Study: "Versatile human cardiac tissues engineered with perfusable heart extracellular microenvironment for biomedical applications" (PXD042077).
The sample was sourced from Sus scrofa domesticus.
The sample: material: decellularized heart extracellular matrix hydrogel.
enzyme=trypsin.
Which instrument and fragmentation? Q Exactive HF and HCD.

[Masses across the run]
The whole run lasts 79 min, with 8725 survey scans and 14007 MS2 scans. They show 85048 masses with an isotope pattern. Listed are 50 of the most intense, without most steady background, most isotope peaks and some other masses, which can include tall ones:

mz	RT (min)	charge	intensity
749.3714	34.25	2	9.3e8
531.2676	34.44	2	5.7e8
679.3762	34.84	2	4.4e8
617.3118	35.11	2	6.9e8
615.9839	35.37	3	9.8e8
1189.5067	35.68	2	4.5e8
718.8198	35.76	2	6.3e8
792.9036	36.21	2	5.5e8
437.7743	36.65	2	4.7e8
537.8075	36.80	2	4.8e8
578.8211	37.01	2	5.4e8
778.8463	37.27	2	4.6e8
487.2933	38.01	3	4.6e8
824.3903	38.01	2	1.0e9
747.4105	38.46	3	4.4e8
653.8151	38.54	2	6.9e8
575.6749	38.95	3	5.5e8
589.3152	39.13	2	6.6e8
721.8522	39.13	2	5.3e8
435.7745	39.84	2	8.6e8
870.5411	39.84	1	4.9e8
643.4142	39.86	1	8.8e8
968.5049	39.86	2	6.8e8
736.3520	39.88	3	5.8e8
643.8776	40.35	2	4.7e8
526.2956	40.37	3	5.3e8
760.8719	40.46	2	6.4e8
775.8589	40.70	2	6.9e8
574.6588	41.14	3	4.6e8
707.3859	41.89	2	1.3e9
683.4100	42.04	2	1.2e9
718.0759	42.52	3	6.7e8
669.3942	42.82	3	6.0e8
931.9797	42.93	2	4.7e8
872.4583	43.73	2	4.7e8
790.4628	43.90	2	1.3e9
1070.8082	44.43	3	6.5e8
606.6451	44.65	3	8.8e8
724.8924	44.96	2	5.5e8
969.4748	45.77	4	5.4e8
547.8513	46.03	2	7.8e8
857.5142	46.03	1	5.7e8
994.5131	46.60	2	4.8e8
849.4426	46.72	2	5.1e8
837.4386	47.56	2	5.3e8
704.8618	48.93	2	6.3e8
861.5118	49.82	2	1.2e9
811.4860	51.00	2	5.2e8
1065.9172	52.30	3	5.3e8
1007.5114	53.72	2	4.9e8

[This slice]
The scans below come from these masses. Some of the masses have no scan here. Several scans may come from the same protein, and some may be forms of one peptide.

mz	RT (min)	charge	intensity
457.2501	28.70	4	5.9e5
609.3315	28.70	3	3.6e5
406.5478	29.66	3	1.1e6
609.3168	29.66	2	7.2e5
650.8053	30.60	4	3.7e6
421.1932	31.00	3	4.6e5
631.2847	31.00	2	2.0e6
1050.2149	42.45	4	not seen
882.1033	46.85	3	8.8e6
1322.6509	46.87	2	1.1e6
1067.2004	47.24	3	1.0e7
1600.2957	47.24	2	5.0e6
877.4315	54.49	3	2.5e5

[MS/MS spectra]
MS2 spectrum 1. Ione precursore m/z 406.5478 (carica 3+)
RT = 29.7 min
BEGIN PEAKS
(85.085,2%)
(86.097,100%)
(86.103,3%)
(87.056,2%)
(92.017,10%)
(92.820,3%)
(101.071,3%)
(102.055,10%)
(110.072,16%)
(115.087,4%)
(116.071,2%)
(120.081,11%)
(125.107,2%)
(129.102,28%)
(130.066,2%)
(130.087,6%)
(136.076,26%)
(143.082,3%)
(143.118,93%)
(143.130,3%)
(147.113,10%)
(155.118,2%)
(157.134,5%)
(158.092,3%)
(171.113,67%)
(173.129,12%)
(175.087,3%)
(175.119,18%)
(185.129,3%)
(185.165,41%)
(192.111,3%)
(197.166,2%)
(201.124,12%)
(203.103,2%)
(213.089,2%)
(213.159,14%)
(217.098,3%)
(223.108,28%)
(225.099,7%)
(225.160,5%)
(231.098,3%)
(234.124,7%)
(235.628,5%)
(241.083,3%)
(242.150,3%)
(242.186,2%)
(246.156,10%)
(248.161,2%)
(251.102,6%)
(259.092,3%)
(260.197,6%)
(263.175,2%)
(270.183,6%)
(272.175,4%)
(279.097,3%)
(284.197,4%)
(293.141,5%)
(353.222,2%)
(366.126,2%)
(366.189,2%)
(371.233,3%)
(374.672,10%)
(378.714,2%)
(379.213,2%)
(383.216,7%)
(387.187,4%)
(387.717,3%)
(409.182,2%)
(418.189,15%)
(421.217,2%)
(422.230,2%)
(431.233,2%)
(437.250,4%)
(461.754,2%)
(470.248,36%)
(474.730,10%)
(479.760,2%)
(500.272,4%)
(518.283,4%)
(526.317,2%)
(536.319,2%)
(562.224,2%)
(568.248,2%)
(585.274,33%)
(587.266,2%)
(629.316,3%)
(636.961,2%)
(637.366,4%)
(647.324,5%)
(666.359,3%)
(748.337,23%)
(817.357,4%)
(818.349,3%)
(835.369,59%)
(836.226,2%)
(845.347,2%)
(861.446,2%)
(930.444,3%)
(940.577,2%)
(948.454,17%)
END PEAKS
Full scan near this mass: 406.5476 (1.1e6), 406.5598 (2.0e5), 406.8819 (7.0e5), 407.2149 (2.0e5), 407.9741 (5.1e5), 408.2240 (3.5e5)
Top hit: VAVLSYDSHAR
Confidence: 99%
Peak annotations: 86.097 -> imm L/I, 110.072 -> imm H, 136.076 -> imm Y, 143.118 -> a2+, 158.092 -> y1-NH3+, 171.113 -> b2+, 173.129 -> LS-CO internal, 175.119 -> y1+, 185.165 -> VL-CO internal, 192.111 -> y3++, 201.124 -> LS internal, 213.159 -> VL internal, 223.108 -> SY-CO internal, 225.099 -> SH internal, 235.628 -> y4++, 242.186 -> a3+, 246.156 -> y2+, 251.102 -> SY internal, 270.183 -> b3+, 279.097 -> YD internal, 284.197 -> AVL internal, 293.141 -> y5++, 366.189 -> y3-NH3+, 374.672 -> y6++, 383.216 -> y3+, 409.182 -> y7-H2O++, 418.189 -> y7++, 470.248 -> y4+, 474.730 -> y8++, 568.248 -> y5-NH3+, 585.274 -> y5+, 748.337 -> y6+, 817.357 -> y7-H2O+, 818.349 -> y7-NH3+, 835.369 -> y7+, 930.444 -> y8-H2O+, 948.454 -> y8+

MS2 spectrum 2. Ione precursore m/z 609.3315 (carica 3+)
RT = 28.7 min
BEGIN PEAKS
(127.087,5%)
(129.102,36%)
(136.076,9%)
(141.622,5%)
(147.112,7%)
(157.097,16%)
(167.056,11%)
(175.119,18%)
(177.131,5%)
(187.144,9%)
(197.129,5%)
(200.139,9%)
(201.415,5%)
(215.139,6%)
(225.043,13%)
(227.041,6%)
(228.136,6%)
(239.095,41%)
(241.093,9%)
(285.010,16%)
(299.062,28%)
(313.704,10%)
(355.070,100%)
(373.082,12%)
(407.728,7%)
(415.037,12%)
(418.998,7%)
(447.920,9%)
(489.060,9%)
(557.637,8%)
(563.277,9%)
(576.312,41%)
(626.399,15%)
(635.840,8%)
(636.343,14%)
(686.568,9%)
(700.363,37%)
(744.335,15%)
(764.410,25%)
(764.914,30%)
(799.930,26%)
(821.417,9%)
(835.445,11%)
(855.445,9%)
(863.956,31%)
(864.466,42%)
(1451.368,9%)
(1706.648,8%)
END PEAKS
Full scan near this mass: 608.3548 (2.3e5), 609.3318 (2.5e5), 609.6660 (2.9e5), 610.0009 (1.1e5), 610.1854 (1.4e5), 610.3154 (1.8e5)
Top hit: VGAAKEEREETPIQLR
Confidence: 99%
Peak annotations: 129.102 -> a2+, 157.097 -> b2+, 175.119 -> y1+, 200.139 -> a3+, 228.136 -> b3+, 313.704 -> y5++, 576.312 -> y15+++, 626.399 -> y5+, 635.840 -> y10++, 700.363 -> y11++, 764.410 -> y12++, 764.914 -> y12++ isotope, 799.930 -> y13++, 835.445 -> y14++, 855.445 -> y15-NH3++, 863.956 -> y15++

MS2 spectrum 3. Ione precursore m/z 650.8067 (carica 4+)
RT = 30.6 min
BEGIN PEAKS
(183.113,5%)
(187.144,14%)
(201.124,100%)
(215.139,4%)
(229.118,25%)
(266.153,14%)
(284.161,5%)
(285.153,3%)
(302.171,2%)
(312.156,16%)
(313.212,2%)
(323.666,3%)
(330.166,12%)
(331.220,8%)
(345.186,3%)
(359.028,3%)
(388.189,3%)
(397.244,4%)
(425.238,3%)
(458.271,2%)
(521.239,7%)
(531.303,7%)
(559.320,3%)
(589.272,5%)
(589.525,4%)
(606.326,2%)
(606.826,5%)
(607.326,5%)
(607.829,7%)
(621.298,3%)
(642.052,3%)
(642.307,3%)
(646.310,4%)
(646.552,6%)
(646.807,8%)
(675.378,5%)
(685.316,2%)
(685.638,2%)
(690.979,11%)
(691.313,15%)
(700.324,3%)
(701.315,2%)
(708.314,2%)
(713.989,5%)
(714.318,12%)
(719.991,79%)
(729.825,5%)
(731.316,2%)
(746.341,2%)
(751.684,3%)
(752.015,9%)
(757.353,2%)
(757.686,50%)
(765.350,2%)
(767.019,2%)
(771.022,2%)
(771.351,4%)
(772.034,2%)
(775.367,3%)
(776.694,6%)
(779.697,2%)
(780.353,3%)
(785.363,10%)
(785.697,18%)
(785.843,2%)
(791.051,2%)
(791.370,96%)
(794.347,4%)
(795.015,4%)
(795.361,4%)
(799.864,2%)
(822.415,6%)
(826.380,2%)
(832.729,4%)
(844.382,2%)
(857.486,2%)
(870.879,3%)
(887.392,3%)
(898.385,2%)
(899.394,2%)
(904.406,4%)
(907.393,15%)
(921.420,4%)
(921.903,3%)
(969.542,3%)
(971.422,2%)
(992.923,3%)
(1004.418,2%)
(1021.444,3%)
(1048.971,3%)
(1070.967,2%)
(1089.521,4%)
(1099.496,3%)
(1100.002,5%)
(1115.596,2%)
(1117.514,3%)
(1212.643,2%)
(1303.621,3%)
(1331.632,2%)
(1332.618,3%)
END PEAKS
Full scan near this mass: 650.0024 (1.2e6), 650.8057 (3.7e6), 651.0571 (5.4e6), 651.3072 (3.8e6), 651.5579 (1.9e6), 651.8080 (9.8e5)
Top hit: DLTLSTRPEEGC(cam)SLHEEDAERR
Confidence: 99%
Peak annotations: 187.144 -> LT-CO internal, 201.124 -> a2+, 215.139 -> LT internal, 229.118 -> b2+, 266.153 -> y4++, 302.171 -> a3+, 312.156 -> b3-H2O+, 313.212 -> y2-H2O+, 323.666 -> y5++, 330.166 -> b3+, 331.220 -> y2+, 345.186 -> STR internal, 388.189 -> y6++, 425.238 -> b4-H2O+, 458.271 -> LSTR internal, 521.239 -> y8++, 531.303 -> y4+, 621.298 -> y10++, 646.310 -> p-H2O++++, 646.552 -> p-NH3++++, 646.807 -> p-NH3++++ isotope, 690.979 -> y17+++, 691.313 -> y17+++ isotope, 701.315 -> y11++, 714.318 -> b19+++, 719.991 -> y18+++, 729.825 -> y12++, 757.353 -> y6-H2O+, 757.686 -> y19+++, 775.367 -> y6+, 791.370 -> y20+++, 794.347 -> y13++, 887.392 -> y7-NH3+, 898.385 -> y15-H2O++, 904.406 -> y7+, 907.393 -> y15++, 1070.967 -> b19++

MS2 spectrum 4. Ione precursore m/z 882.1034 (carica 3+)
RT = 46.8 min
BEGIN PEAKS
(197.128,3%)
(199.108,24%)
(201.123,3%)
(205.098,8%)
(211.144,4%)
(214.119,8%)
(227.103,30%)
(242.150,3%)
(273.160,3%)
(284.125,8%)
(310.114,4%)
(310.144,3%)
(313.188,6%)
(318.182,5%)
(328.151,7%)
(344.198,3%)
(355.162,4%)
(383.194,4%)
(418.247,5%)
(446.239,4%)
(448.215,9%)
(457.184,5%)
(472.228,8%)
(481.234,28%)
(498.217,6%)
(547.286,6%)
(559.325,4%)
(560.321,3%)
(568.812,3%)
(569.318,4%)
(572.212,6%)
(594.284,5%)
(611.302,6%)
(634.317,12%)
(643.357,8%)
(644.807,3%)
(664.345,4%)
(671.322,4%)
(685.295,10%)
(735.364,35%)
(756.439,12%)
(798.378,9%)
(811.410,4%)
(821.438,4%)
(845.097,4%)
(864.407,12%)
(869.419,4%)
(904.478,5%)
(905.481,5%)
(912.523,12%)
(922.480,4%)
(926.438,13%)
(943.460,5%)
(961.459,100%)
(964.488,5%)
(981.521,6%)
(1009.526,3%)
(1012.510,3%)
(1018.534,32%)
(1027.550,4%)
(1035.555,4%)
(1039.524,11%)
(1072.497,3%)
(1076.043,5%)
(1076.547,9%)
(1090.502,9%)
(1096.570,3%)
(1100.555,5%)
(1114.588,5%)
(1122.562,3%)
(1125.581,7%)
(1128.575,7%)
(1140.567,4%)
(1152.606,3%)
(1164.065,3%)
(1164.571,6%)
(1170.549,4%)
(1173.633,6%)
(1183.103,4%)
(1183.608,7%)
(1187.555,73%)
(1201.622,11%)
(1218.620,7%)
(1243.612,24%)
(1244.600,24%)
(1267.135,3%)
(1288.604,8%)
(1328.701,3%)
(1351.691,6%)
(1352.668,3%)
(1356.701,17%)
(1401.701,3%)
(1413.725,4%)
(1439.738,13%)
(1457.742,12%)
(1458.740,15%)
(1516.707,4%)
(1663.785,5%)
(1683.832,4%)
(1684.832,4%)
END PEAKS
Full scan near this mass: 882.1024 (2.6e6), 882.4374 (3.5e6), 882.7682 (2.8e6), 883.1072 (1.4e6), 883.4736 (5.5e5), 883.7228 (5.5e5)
Top hit: GFLGALLDH(cam)FDITPEPETSVTGDR
Confidence: 70%
Peak annotations: 199.108 -> TP internal, 201.123 -> VT internal, 205.098 -> b2+, 227.103 -> PE internal, 242.150 -> LGA internal, 310.114 -> DH(cam) internal, 318.182 -> b3+, 328.151 -> TPE internal, 418.247 -> a5+, 446.239 -> b5+, 448.215 -> y4+, 457.184 -> DH(cam)F internal, 472.228 -> y9-H2O++, 481.234 -> y9++, 547.286 -> y5+, 559.325 -> b6+, 572.212 -> DH(cam)FD internal, 594.284 -> y11++, 634.317 -> y6+, 644.807 -> y12++, 735.364 -> y7+, 864.407 -> y8+, 943.460 -> y9-H2O+, 961.459 -> y9+, 981.521 -> b9+, 1072.497 -> y10-H2O+, 1090.502 -> y10+, 1128.575 -> b10+, 1140.567 -> b21-H2O++, 1164.065 -> y21++, 1164.571 -> y21++ isotope, 1187.555 -> y11+, 1243.612 -> b11+, 1288.604 -> y12+, 1328.701 -> a12+, 1356.701 -> b12+, 1401.701 -> y13+, 1439.738 -> b13-H2O+, 1457.742 -> b13+, 1458.740 -> b13+ isotope, 1516.707 -> y14+, 1663.785 -> y15+, 1683.832 -> b15+, 1684.832 -> b15+ isotope

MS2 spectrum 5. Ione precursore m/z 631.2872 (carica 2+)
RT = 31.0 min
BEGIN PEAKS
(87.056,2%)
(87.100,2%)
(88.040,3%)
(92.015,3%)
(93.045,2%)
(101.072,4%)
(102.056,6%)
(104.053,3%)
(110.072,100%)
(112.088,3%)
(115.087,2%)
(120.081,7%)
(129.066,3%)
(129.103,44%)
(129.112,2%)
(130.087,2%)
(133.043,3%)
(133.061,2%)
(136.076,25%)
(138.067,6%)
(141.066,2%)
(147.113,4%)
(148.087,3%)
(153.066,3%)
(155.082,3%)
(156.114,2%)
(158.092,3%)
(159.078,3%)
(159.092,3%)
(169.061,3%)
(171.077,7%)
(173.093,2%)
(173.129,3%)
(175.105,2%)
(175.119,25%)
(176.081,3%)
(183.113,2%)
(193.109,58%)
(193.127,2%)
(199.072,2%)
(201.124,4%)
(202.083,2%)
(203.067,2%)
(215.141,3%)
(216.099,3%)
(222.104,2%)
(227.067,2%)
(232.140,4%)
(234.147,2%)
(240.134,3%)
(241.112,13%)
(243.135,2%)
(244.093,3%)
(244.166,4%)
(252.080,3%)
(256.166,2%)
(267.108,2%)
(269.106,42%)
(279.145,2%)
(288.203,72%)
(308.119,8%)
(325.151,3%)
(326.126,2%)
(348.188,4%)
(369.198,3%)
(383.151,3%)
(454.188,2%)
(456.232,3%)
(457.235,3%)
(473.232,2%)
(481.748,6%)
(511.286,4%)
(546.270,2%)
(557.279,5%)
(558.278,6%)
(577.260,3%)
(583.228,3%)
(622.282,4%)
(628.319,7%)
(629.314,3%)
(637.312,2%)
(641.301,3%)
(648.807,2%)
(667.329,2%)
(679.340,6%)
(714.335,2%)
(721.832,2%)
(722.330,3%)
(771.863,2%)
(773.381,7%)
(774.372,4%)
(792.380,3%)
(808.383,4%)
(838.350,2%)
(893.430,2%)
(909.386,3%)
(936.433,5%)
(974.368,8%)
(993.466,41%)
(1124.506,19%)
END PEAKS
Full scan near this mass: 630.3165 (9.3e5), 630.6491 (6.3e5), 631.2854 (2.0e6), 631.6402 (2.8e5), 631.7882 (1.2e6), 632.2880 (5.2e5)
Top hit: HMGGAEFEDIR
Confidence: 99%
Peak annotations: 88.040 -> imm D, 101.072 -> GA-CO internal, 102.056 -> imm E, 104.053 -> imm M, 110.072 -> imm H, 112.088 -> imm R-NH3, 120.081 -> imm F, 129.066 -> GA internal, 129.112 -> imm R, 158.092 -> y1-NH3+, 175.119 -> y1+, 241.112 -> a2+, 269.106 -> b2+, 288.203 -> y2+, 308.119 -> b3-H2O+, 326.126 -> b3+, 383.151 -> b4+, 454.188 -> b5+, 583.228 -> b6+, 622.282 -> p-H2O++, 679.340 -> y5+, 808.383 -> y6+, 936.433 -> y8+, 974.368 -> b9+, 993.466 -> y9+, 1124.506 -> y10+

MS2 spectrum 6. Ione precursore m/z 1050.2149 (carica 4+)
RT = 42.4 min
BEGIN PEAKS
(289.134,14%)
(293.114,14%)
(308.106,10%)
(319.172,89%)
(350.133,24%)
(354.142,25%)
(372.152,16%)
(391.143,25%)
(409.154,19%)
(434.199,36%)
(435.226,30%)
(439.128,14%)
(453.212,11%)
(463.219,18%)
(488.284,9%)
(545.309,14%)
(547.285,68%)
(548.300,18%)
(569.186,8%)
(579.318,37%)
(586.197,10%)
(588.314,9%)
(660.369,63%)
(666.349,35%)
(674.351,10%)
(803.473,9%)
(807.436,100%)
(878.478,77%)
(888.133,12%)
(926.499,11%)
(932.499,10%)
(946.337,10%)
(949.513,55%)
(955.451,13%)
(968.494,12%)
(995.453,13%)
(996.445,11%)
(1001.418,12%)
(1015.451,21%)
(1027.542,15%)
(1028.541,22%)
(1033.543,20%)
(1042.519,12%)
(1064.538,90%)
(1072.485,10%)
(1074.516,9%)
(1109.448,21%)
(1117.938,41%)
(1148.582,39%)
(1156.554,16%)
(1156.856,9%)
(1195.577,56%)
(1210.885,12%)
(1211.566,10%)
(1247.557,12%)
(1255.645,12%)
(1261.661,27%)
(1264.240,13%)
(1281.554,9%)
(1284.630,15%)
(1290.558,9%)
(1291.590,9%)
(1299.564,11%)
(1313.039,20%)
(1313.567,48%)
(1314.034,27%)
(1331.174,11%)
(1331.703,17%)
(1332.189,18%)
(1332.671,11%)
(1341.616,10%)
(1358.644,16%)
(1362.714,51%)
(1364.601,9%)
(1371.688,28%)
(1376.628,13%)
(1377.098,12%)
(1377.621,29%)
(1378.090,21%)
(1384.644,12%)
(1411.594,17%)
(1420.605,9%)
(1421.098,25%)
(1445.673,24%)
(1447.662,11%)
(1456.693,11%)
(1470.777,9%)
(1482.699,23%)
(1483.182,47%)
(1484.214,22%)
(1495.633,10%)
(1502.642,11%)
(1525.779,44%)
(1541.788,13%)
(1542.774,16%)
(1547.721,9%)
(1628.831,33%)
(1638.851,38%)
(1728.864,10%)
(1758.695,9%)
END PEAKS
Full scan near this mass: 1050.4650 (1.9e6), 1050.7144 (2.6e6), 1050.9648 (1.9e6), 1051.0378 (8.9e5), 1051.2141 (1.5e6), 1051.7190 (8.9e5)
Top hit: C(cam)TFC(cam)YDVC(cam)KPDASC(cam)DQARPPPVQSYMDAAFLLDGSR
Confidence: 98%
Peak annotations: 289.134 -> C(cam)K internal, 308.106 -> FC(cam) internal, 319.172 -> y3+, 391.143 -> b3-H2O+, 409.154 -> b3+, 434.199 -> y4+, 439.128 -> C(cam)YD internal, 547.285 -> y5+, 569.186 -> b4+, 586.197 -> FC(cam)YD internal, 660.369 -> y6+, 807.436 -> y7+, 878.478 -> y8+, 946.337 -> b7+, 949.513 -> y9+, 1064.538 -> y10+, 1117.938 -> b18++, 1195.577 -> y11+, 1313.039 -> b22++, 1341.616 -> y12-NH3+, 1358.644 -> y12+, 1376.628 -> y25++, 1377.098 -> b23++, 1411.594 -> b24-H2O++, 1420.605 -> b24++, 1421.098 -> b24++ isotope, 1445.673 -> y13+, 1482.699 -> y27++

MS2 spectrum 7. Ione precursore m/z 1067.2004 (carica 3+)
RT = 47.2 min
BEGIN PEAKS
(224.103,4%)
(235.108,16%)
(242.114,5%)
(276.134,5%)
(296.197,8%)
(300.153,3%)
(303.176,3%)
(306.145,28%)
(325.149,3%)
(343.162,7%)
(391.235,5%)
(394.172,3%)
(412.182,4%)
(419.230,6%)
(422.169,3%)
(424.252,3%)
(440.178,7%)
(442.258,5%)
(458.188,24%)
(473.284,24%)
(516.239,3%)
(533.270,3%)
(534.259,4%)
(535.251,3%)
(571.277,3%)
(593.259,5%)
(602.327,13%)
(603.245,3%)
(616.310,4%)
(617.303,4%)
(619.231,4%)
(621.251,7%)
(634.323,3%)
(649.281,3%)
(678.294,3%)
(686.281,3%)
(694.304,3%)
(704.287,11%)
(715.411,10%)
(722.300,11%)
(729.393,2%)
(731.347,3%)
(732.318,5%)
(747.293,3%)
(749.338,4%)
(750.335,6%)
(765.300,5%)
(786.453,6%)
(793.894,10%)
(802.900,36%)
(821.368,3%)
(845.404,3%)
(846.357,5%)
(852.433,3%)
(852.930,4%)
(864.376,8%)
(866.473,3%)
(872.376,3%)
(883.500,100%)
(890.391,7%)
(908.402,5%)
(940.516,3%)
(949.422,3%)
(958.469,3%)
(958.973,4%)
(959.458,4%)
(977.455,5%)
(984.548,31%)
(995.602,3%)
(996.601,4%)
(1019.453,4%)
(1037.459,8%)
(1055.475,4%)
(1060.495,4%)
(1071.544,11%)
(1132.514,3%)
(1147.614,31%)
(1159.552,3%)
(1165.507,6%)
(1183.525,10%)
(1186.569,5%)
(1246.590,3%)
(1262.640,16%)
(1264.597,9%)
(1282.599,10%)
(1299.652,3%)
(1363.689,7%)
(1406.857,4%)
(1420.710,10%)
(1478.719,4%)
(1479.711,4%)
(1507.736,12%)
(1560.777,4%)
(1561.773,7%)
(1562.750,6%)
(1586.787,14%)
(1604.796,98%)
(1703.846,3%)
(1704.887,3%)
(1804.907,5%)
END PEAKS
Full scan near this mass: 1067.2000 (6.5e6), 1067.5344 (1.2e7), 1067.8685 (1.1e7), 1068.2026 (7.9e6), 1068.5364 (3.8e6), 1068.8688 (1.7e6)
Top hit: SFAIDDTGTFQVITVPSGTDYTPALEGLQR
Confidence: 99%
Peak annotations: 224.103 -> PSG-H2O internal, 235.108 -> b2+, 242.114 -> PSG internal, 276.134 -> FQ internal, 300.153 -> AID internal, 303.176 -> y2+, 306.145 -> b3+, 343.162 -> PSGT internal, 391.235 -> a4+, 419.230 -> b4+, 442.258 -> y8++, 473.284 -> y4+, 534.259 -> b5+, 602.327 -> y5+, 621.251 -> PSGTDY internal, 649.281 -> b6+, 715.411 -> y6+, 732.318 -> b7-H2O+, 750.335 -> b7+, 786.453 -> y7+, 793.894 -> y15-H2O++, 802.900 -> y15++, 852.433 -> y16++, 852.930 -> y16++ isotope, 866.473 -> y8-NH3+, 883.500 -> y8+, 890.391 -> b9-H2O+, 908.402 -> b9+, 984.548 -> y9+, 1037.459 -> b10-H2O+, 1055.475 -> b10+, 1147.614 -> y10+, 1183.525 -> b11+, 1262.640 -> y11+, 1264.597 -> b12-H2O+, 1282.599 -> b12+, 1363.689 -> y12+, 1420.710 -> y13+, 1478.719 -> b14-H2O+, 1479.711 -> b14-NH3+, 1507.736 -> y14+, 1586.787 -> y15-H2O+, 1604.796 -> y15+, 1804.907 -> y17+
Probable co-eluting peptide: TDPGSIFDIDPLEDNIQSR (2+), giving 458.188 -> b5+, 571.277 -> b6+, 1071.544 -> y9+, 1186.569 -> y10+, 1299.652 -> y11+

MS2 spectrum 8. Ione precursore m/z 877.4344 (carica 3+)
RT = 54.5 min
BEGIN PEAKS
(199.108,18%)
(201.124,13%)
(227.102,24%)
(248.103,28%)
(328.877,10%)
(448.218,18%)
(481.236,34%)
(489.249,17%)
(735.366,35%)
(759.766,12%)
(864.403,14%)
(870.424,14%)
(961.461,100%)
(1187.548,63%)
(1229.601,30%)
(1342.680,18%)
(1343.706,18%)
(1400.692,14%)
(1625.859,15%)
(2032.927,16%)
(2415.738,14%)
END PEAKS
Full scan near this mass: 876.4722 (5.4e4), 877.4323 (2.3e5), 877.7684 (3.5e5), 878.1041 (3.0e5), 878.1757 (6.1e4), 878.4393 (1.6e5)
Top hit: (carb)-GFLGALLDHFDITPEPETSVTGDR
Confidence: 35%
Peak annotations: 199.108 -> TP internal, 201.124 -> VT internal, 227.102 -> PE internal, 248.103 -> b2+, 448.218 -> y4+, 481.236 -> y9++, 489.249 -> b5+, 735.366 -> y7+, 864.403 -> y8+, 961.461 -> y9+, 1187.548 -> y11+, 1229.601 -> b11+, 1342.680 -> b12+

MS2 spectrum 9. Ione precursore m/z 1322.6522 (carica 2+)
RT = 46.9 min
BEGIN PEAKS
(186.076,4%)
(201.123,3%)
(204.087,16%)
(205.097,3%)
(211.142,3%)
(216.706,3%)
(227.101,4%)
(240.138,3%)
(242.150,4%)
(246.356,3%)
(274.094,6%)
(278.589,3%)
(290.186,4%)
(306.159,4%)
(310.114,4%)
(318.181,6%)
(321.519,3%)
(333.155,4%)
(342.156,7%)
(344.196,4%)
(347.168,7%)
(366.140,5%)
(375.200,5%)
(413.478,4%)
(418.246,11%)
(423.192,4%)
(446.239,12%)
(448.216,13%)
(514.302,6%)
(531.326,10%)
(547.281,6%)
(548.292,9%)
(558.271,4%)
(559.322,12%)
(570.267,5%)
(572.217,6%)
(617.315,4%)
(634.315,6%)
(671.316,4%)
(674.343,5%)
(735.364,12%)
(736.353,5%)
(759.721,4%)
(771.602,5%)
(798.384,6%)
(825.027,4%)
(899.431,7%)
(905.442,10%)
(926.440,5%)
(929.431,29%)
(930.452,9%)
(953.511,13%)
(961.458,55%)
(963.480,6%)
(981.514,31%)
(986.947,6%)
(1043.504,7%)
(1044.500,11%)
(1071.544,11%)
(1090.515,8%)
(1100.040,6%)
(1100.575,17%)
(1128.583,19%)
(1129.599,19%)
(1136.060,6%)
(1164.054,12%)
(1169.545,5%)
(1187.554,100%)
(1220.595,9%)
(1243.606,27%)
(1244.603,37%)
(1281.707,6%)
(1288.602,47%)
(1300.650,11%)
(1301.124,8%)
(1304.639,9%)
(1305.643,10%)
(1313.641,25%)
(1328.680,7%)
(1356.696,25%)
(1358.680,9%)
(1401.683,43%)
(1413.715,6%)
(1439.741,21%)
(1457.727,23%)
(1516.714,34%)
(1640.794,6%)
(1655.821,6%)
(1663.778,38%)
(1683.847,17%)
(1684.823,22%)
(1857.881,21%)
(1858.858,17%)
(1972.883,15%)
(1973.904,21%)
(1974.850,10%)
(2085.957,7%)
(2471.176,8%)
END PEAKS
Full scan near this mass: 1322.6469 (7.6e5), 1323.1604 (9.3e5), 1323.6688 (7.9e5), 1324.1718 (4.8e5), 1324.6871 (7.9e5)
Top hit: GFLGALLDH(cam)FDITPEPETSVTGDR
Confidence: 90%
Peak annotations: 201.123 -> VT internal, 205.097 -> b2+, 227.101 -> PE internal, 242.150 -> LGA internal, 290.186 -> a3+, 310.114 -> DH(cam) internal, 318.181 -> b3+, 342.156 -> H(cam)F internal, 347.168 -> y3+, 375.200 -> b4+, 418.246 -> a5+, 446.239 -> b5+, 448.216 -> y4+, 531.326 -> a6+, 547.281 -> y5+, 559.322 -> b6+, 570.267 -> LDH(cam)F internal, 634.315 -> y6+, 735.364 -> y7+, 929.431 -> y16++, 961.458 -> y9+, 981.514 -> b9+, 986.947 -> y17++, 1100.040 -> y19++, 1128.583 -> b10+, 1164.054 -> y21++, 1169.545 -> y11-H2O+, 1187.554 -> y11+, 1220.595 -> y22++, 1243.606 -> b11+, 1244.603 -> b11+ isotope, 1288.602 -> y12+, 1313.641 -> p-H2O++, 1356.696 -> b12+, 1401.683 -> y13+, 1439.741 -> b13-H2O+, 1457.727 -> b13+, 1516.714 -> y14+, 1663.778 -> y15+, 1683.847 -> b15+, 1857.881 -> y16+, 1972.883 -> y17+, 2085.957 -> y18+

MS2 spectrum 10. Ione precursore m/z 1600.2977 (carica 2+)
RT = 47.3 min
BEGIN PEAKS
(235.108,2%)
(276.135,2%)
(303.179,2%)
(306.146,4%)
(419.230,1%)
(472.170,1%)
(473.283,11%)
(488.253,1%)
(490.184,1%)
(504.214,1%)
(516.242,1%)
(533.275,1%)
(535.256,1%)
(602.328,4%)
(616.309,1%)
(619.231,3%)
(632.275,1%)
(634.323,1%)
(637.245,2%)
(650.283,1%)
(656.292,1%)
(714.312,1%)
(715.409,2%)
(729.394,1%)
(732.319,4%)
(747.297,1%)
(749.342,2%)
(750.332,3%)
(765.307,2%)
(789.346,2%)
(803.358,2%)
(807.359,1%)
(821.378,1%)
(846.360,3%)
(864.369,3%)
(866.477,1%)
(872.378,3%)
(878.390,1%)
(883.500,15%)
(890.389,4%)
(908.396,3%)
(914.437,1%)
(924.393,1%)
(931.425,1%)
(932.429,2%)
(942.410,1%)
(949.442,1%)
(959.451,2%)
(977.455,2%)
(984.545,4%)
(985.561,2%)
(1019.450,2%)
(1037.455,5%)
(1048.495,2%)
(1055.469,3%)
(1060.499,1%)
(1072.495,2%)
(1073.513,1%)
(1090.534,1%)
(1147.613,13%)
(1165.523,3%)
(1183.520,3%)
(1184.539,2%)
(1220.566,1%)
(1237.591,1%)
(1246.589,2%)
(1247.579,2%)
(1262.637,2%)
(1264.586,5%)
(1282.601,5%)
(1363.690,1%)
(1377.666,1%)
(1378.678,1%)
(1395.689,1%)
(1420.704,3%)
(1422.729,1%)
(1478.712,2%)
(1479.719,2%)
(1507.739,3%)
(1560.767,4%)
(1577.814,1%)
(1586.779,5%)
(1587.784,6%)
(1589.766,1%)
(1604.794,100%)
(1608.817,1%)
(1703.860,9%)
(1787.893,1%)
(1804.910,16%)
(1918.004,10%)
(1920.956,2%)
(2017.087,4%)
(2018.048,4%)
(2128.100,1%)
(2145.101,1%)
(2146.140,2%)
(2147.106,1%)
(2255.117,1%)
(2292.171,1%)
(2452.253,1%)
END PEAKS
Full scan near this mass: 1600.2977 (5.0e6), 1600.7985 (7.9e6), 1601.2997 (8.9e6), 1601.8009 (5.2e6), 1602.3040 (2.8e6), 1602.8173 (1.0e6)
The same neutral mass as scan 7, at another charge and at about the same time. Shared peaks include scan 7's y9+, y10+, y11+, y12+, y13+, y14+, y15+ and y17+.
Top hit: SFAIDDTGTFQVITVPSGTDYTPALEGLQR
Confidence: 99%
Peak annotations: 235.108 -> b2+, 276.135 -> FQ internal, 303.179 -> y2+, 306.146 -> b3+, 419.230 -> b4+, 473.283 -> y4+, 516.242 -> b5-H2O+, 602.328 -> y5+, 715.409 -> y6+, 732.319 -> b7-H2O+, 750.332 -> b7+, 789.346 -> b8-H2O+, 807.359 -> b8+, 866.477 -> y8-NH3+, 883.500 -> y8+, 890.389 -> b9-H2O+, 908.396 -> b9+, 984.545 -> y9+, 1037.455 -> b10-H2O+, 1055.469 -> b10+, 1147.613 -> y10+, 1165.523 -> b11-H2O+, 1183.520 -> b11+, 1262.637 -> y11+, 1264.586 -> b12-H2O+, 1282.601 -> b12+, 1363.690 -> y12+, 1377.666 -> b13-H2O+, 1378.678 -> b13-H2O+ isotope, 1395.689 -> b13+, 1420.704 -> y13+, 1478.712 -> b14-H2O+, 1479.719 -> b14-NH3+, 1507.739 -> y14+, 1586.779 -> y15-H2O+, 1587.784 -> y15-NH3+, 1604.794 -> y15+, 1703.860 -> y16+, 1787.893 -> y17-NH3+, 1804.910 -> y17+, 1918.004 -> y18+, 2017.087 -> y19+, 2128.100 -> y20-NH3+, 2145.101 -> y20+, 2292.171 -> y21+

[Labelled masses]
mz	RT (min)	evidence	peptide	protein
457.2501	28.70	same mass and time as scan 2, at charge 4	VGAAKEEREETPIQLR	Telethonin (A0A8D1WEV3)
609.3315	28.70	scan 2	VGAAKEEREETPIQLR	Telethonin (A0A8D1WEV3)
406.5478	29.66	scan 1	VAVLSYDSHAR	COL6A6
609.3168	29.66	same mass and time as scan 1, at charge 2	VAVLSYDSHAR	COL6A6
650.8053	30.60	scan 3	DLTLSTRPEEGC(cam)SLHEEDAERR	Telethonin (A0A8D1WEV3)
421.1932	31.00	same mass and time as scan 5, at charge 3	HMGGAEFEDIR	COL6A6
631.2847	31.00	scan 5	HMGGAEFEDIR	COL6A6
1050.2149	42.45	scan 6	C(cam)TFC(cam)YDVC(cam)KPDASC(cam)DQARPPPVQSYMDAAFLLDGSR	COL6A6
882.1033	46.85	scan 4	GFLGALLDH(cam)FDITPEPETSVTGDR (uncertain)	COL6A6, if the peptide is right
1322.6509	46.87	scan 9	GFLGALLDH(cam)FDITPEPETSVTGDR	COL6A6
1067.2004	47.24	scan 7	SFAIDDTGTFQVITVPSGTDYTPALEGLQR	COL6A6
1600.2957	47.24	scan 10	SFAIDDTGTFQVITVPSGTDYTPALEGLQR	COL6A6
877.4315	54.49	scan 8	(carb)-GFLGALLDHFDITPEPETSVTGDR (only a guess)	COL6A6, if the peptide is right

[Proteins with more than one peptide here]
- Scans 1, 5, 6, 7, 9 and 10: 5 peptides of Collagen type VI alpha 6 chain (COL6A6, A0A8D1BDC1). These scans cover residues 1798-1808 and 1907-2007 of its 2268 residues. Scans 4 and 8 may belong here too.
- Scans 2 and 3: 2 peptides of Telethonin (A0A8D1WEV3). These scans cover residues 27-48 and 99-114 of its 243 residues.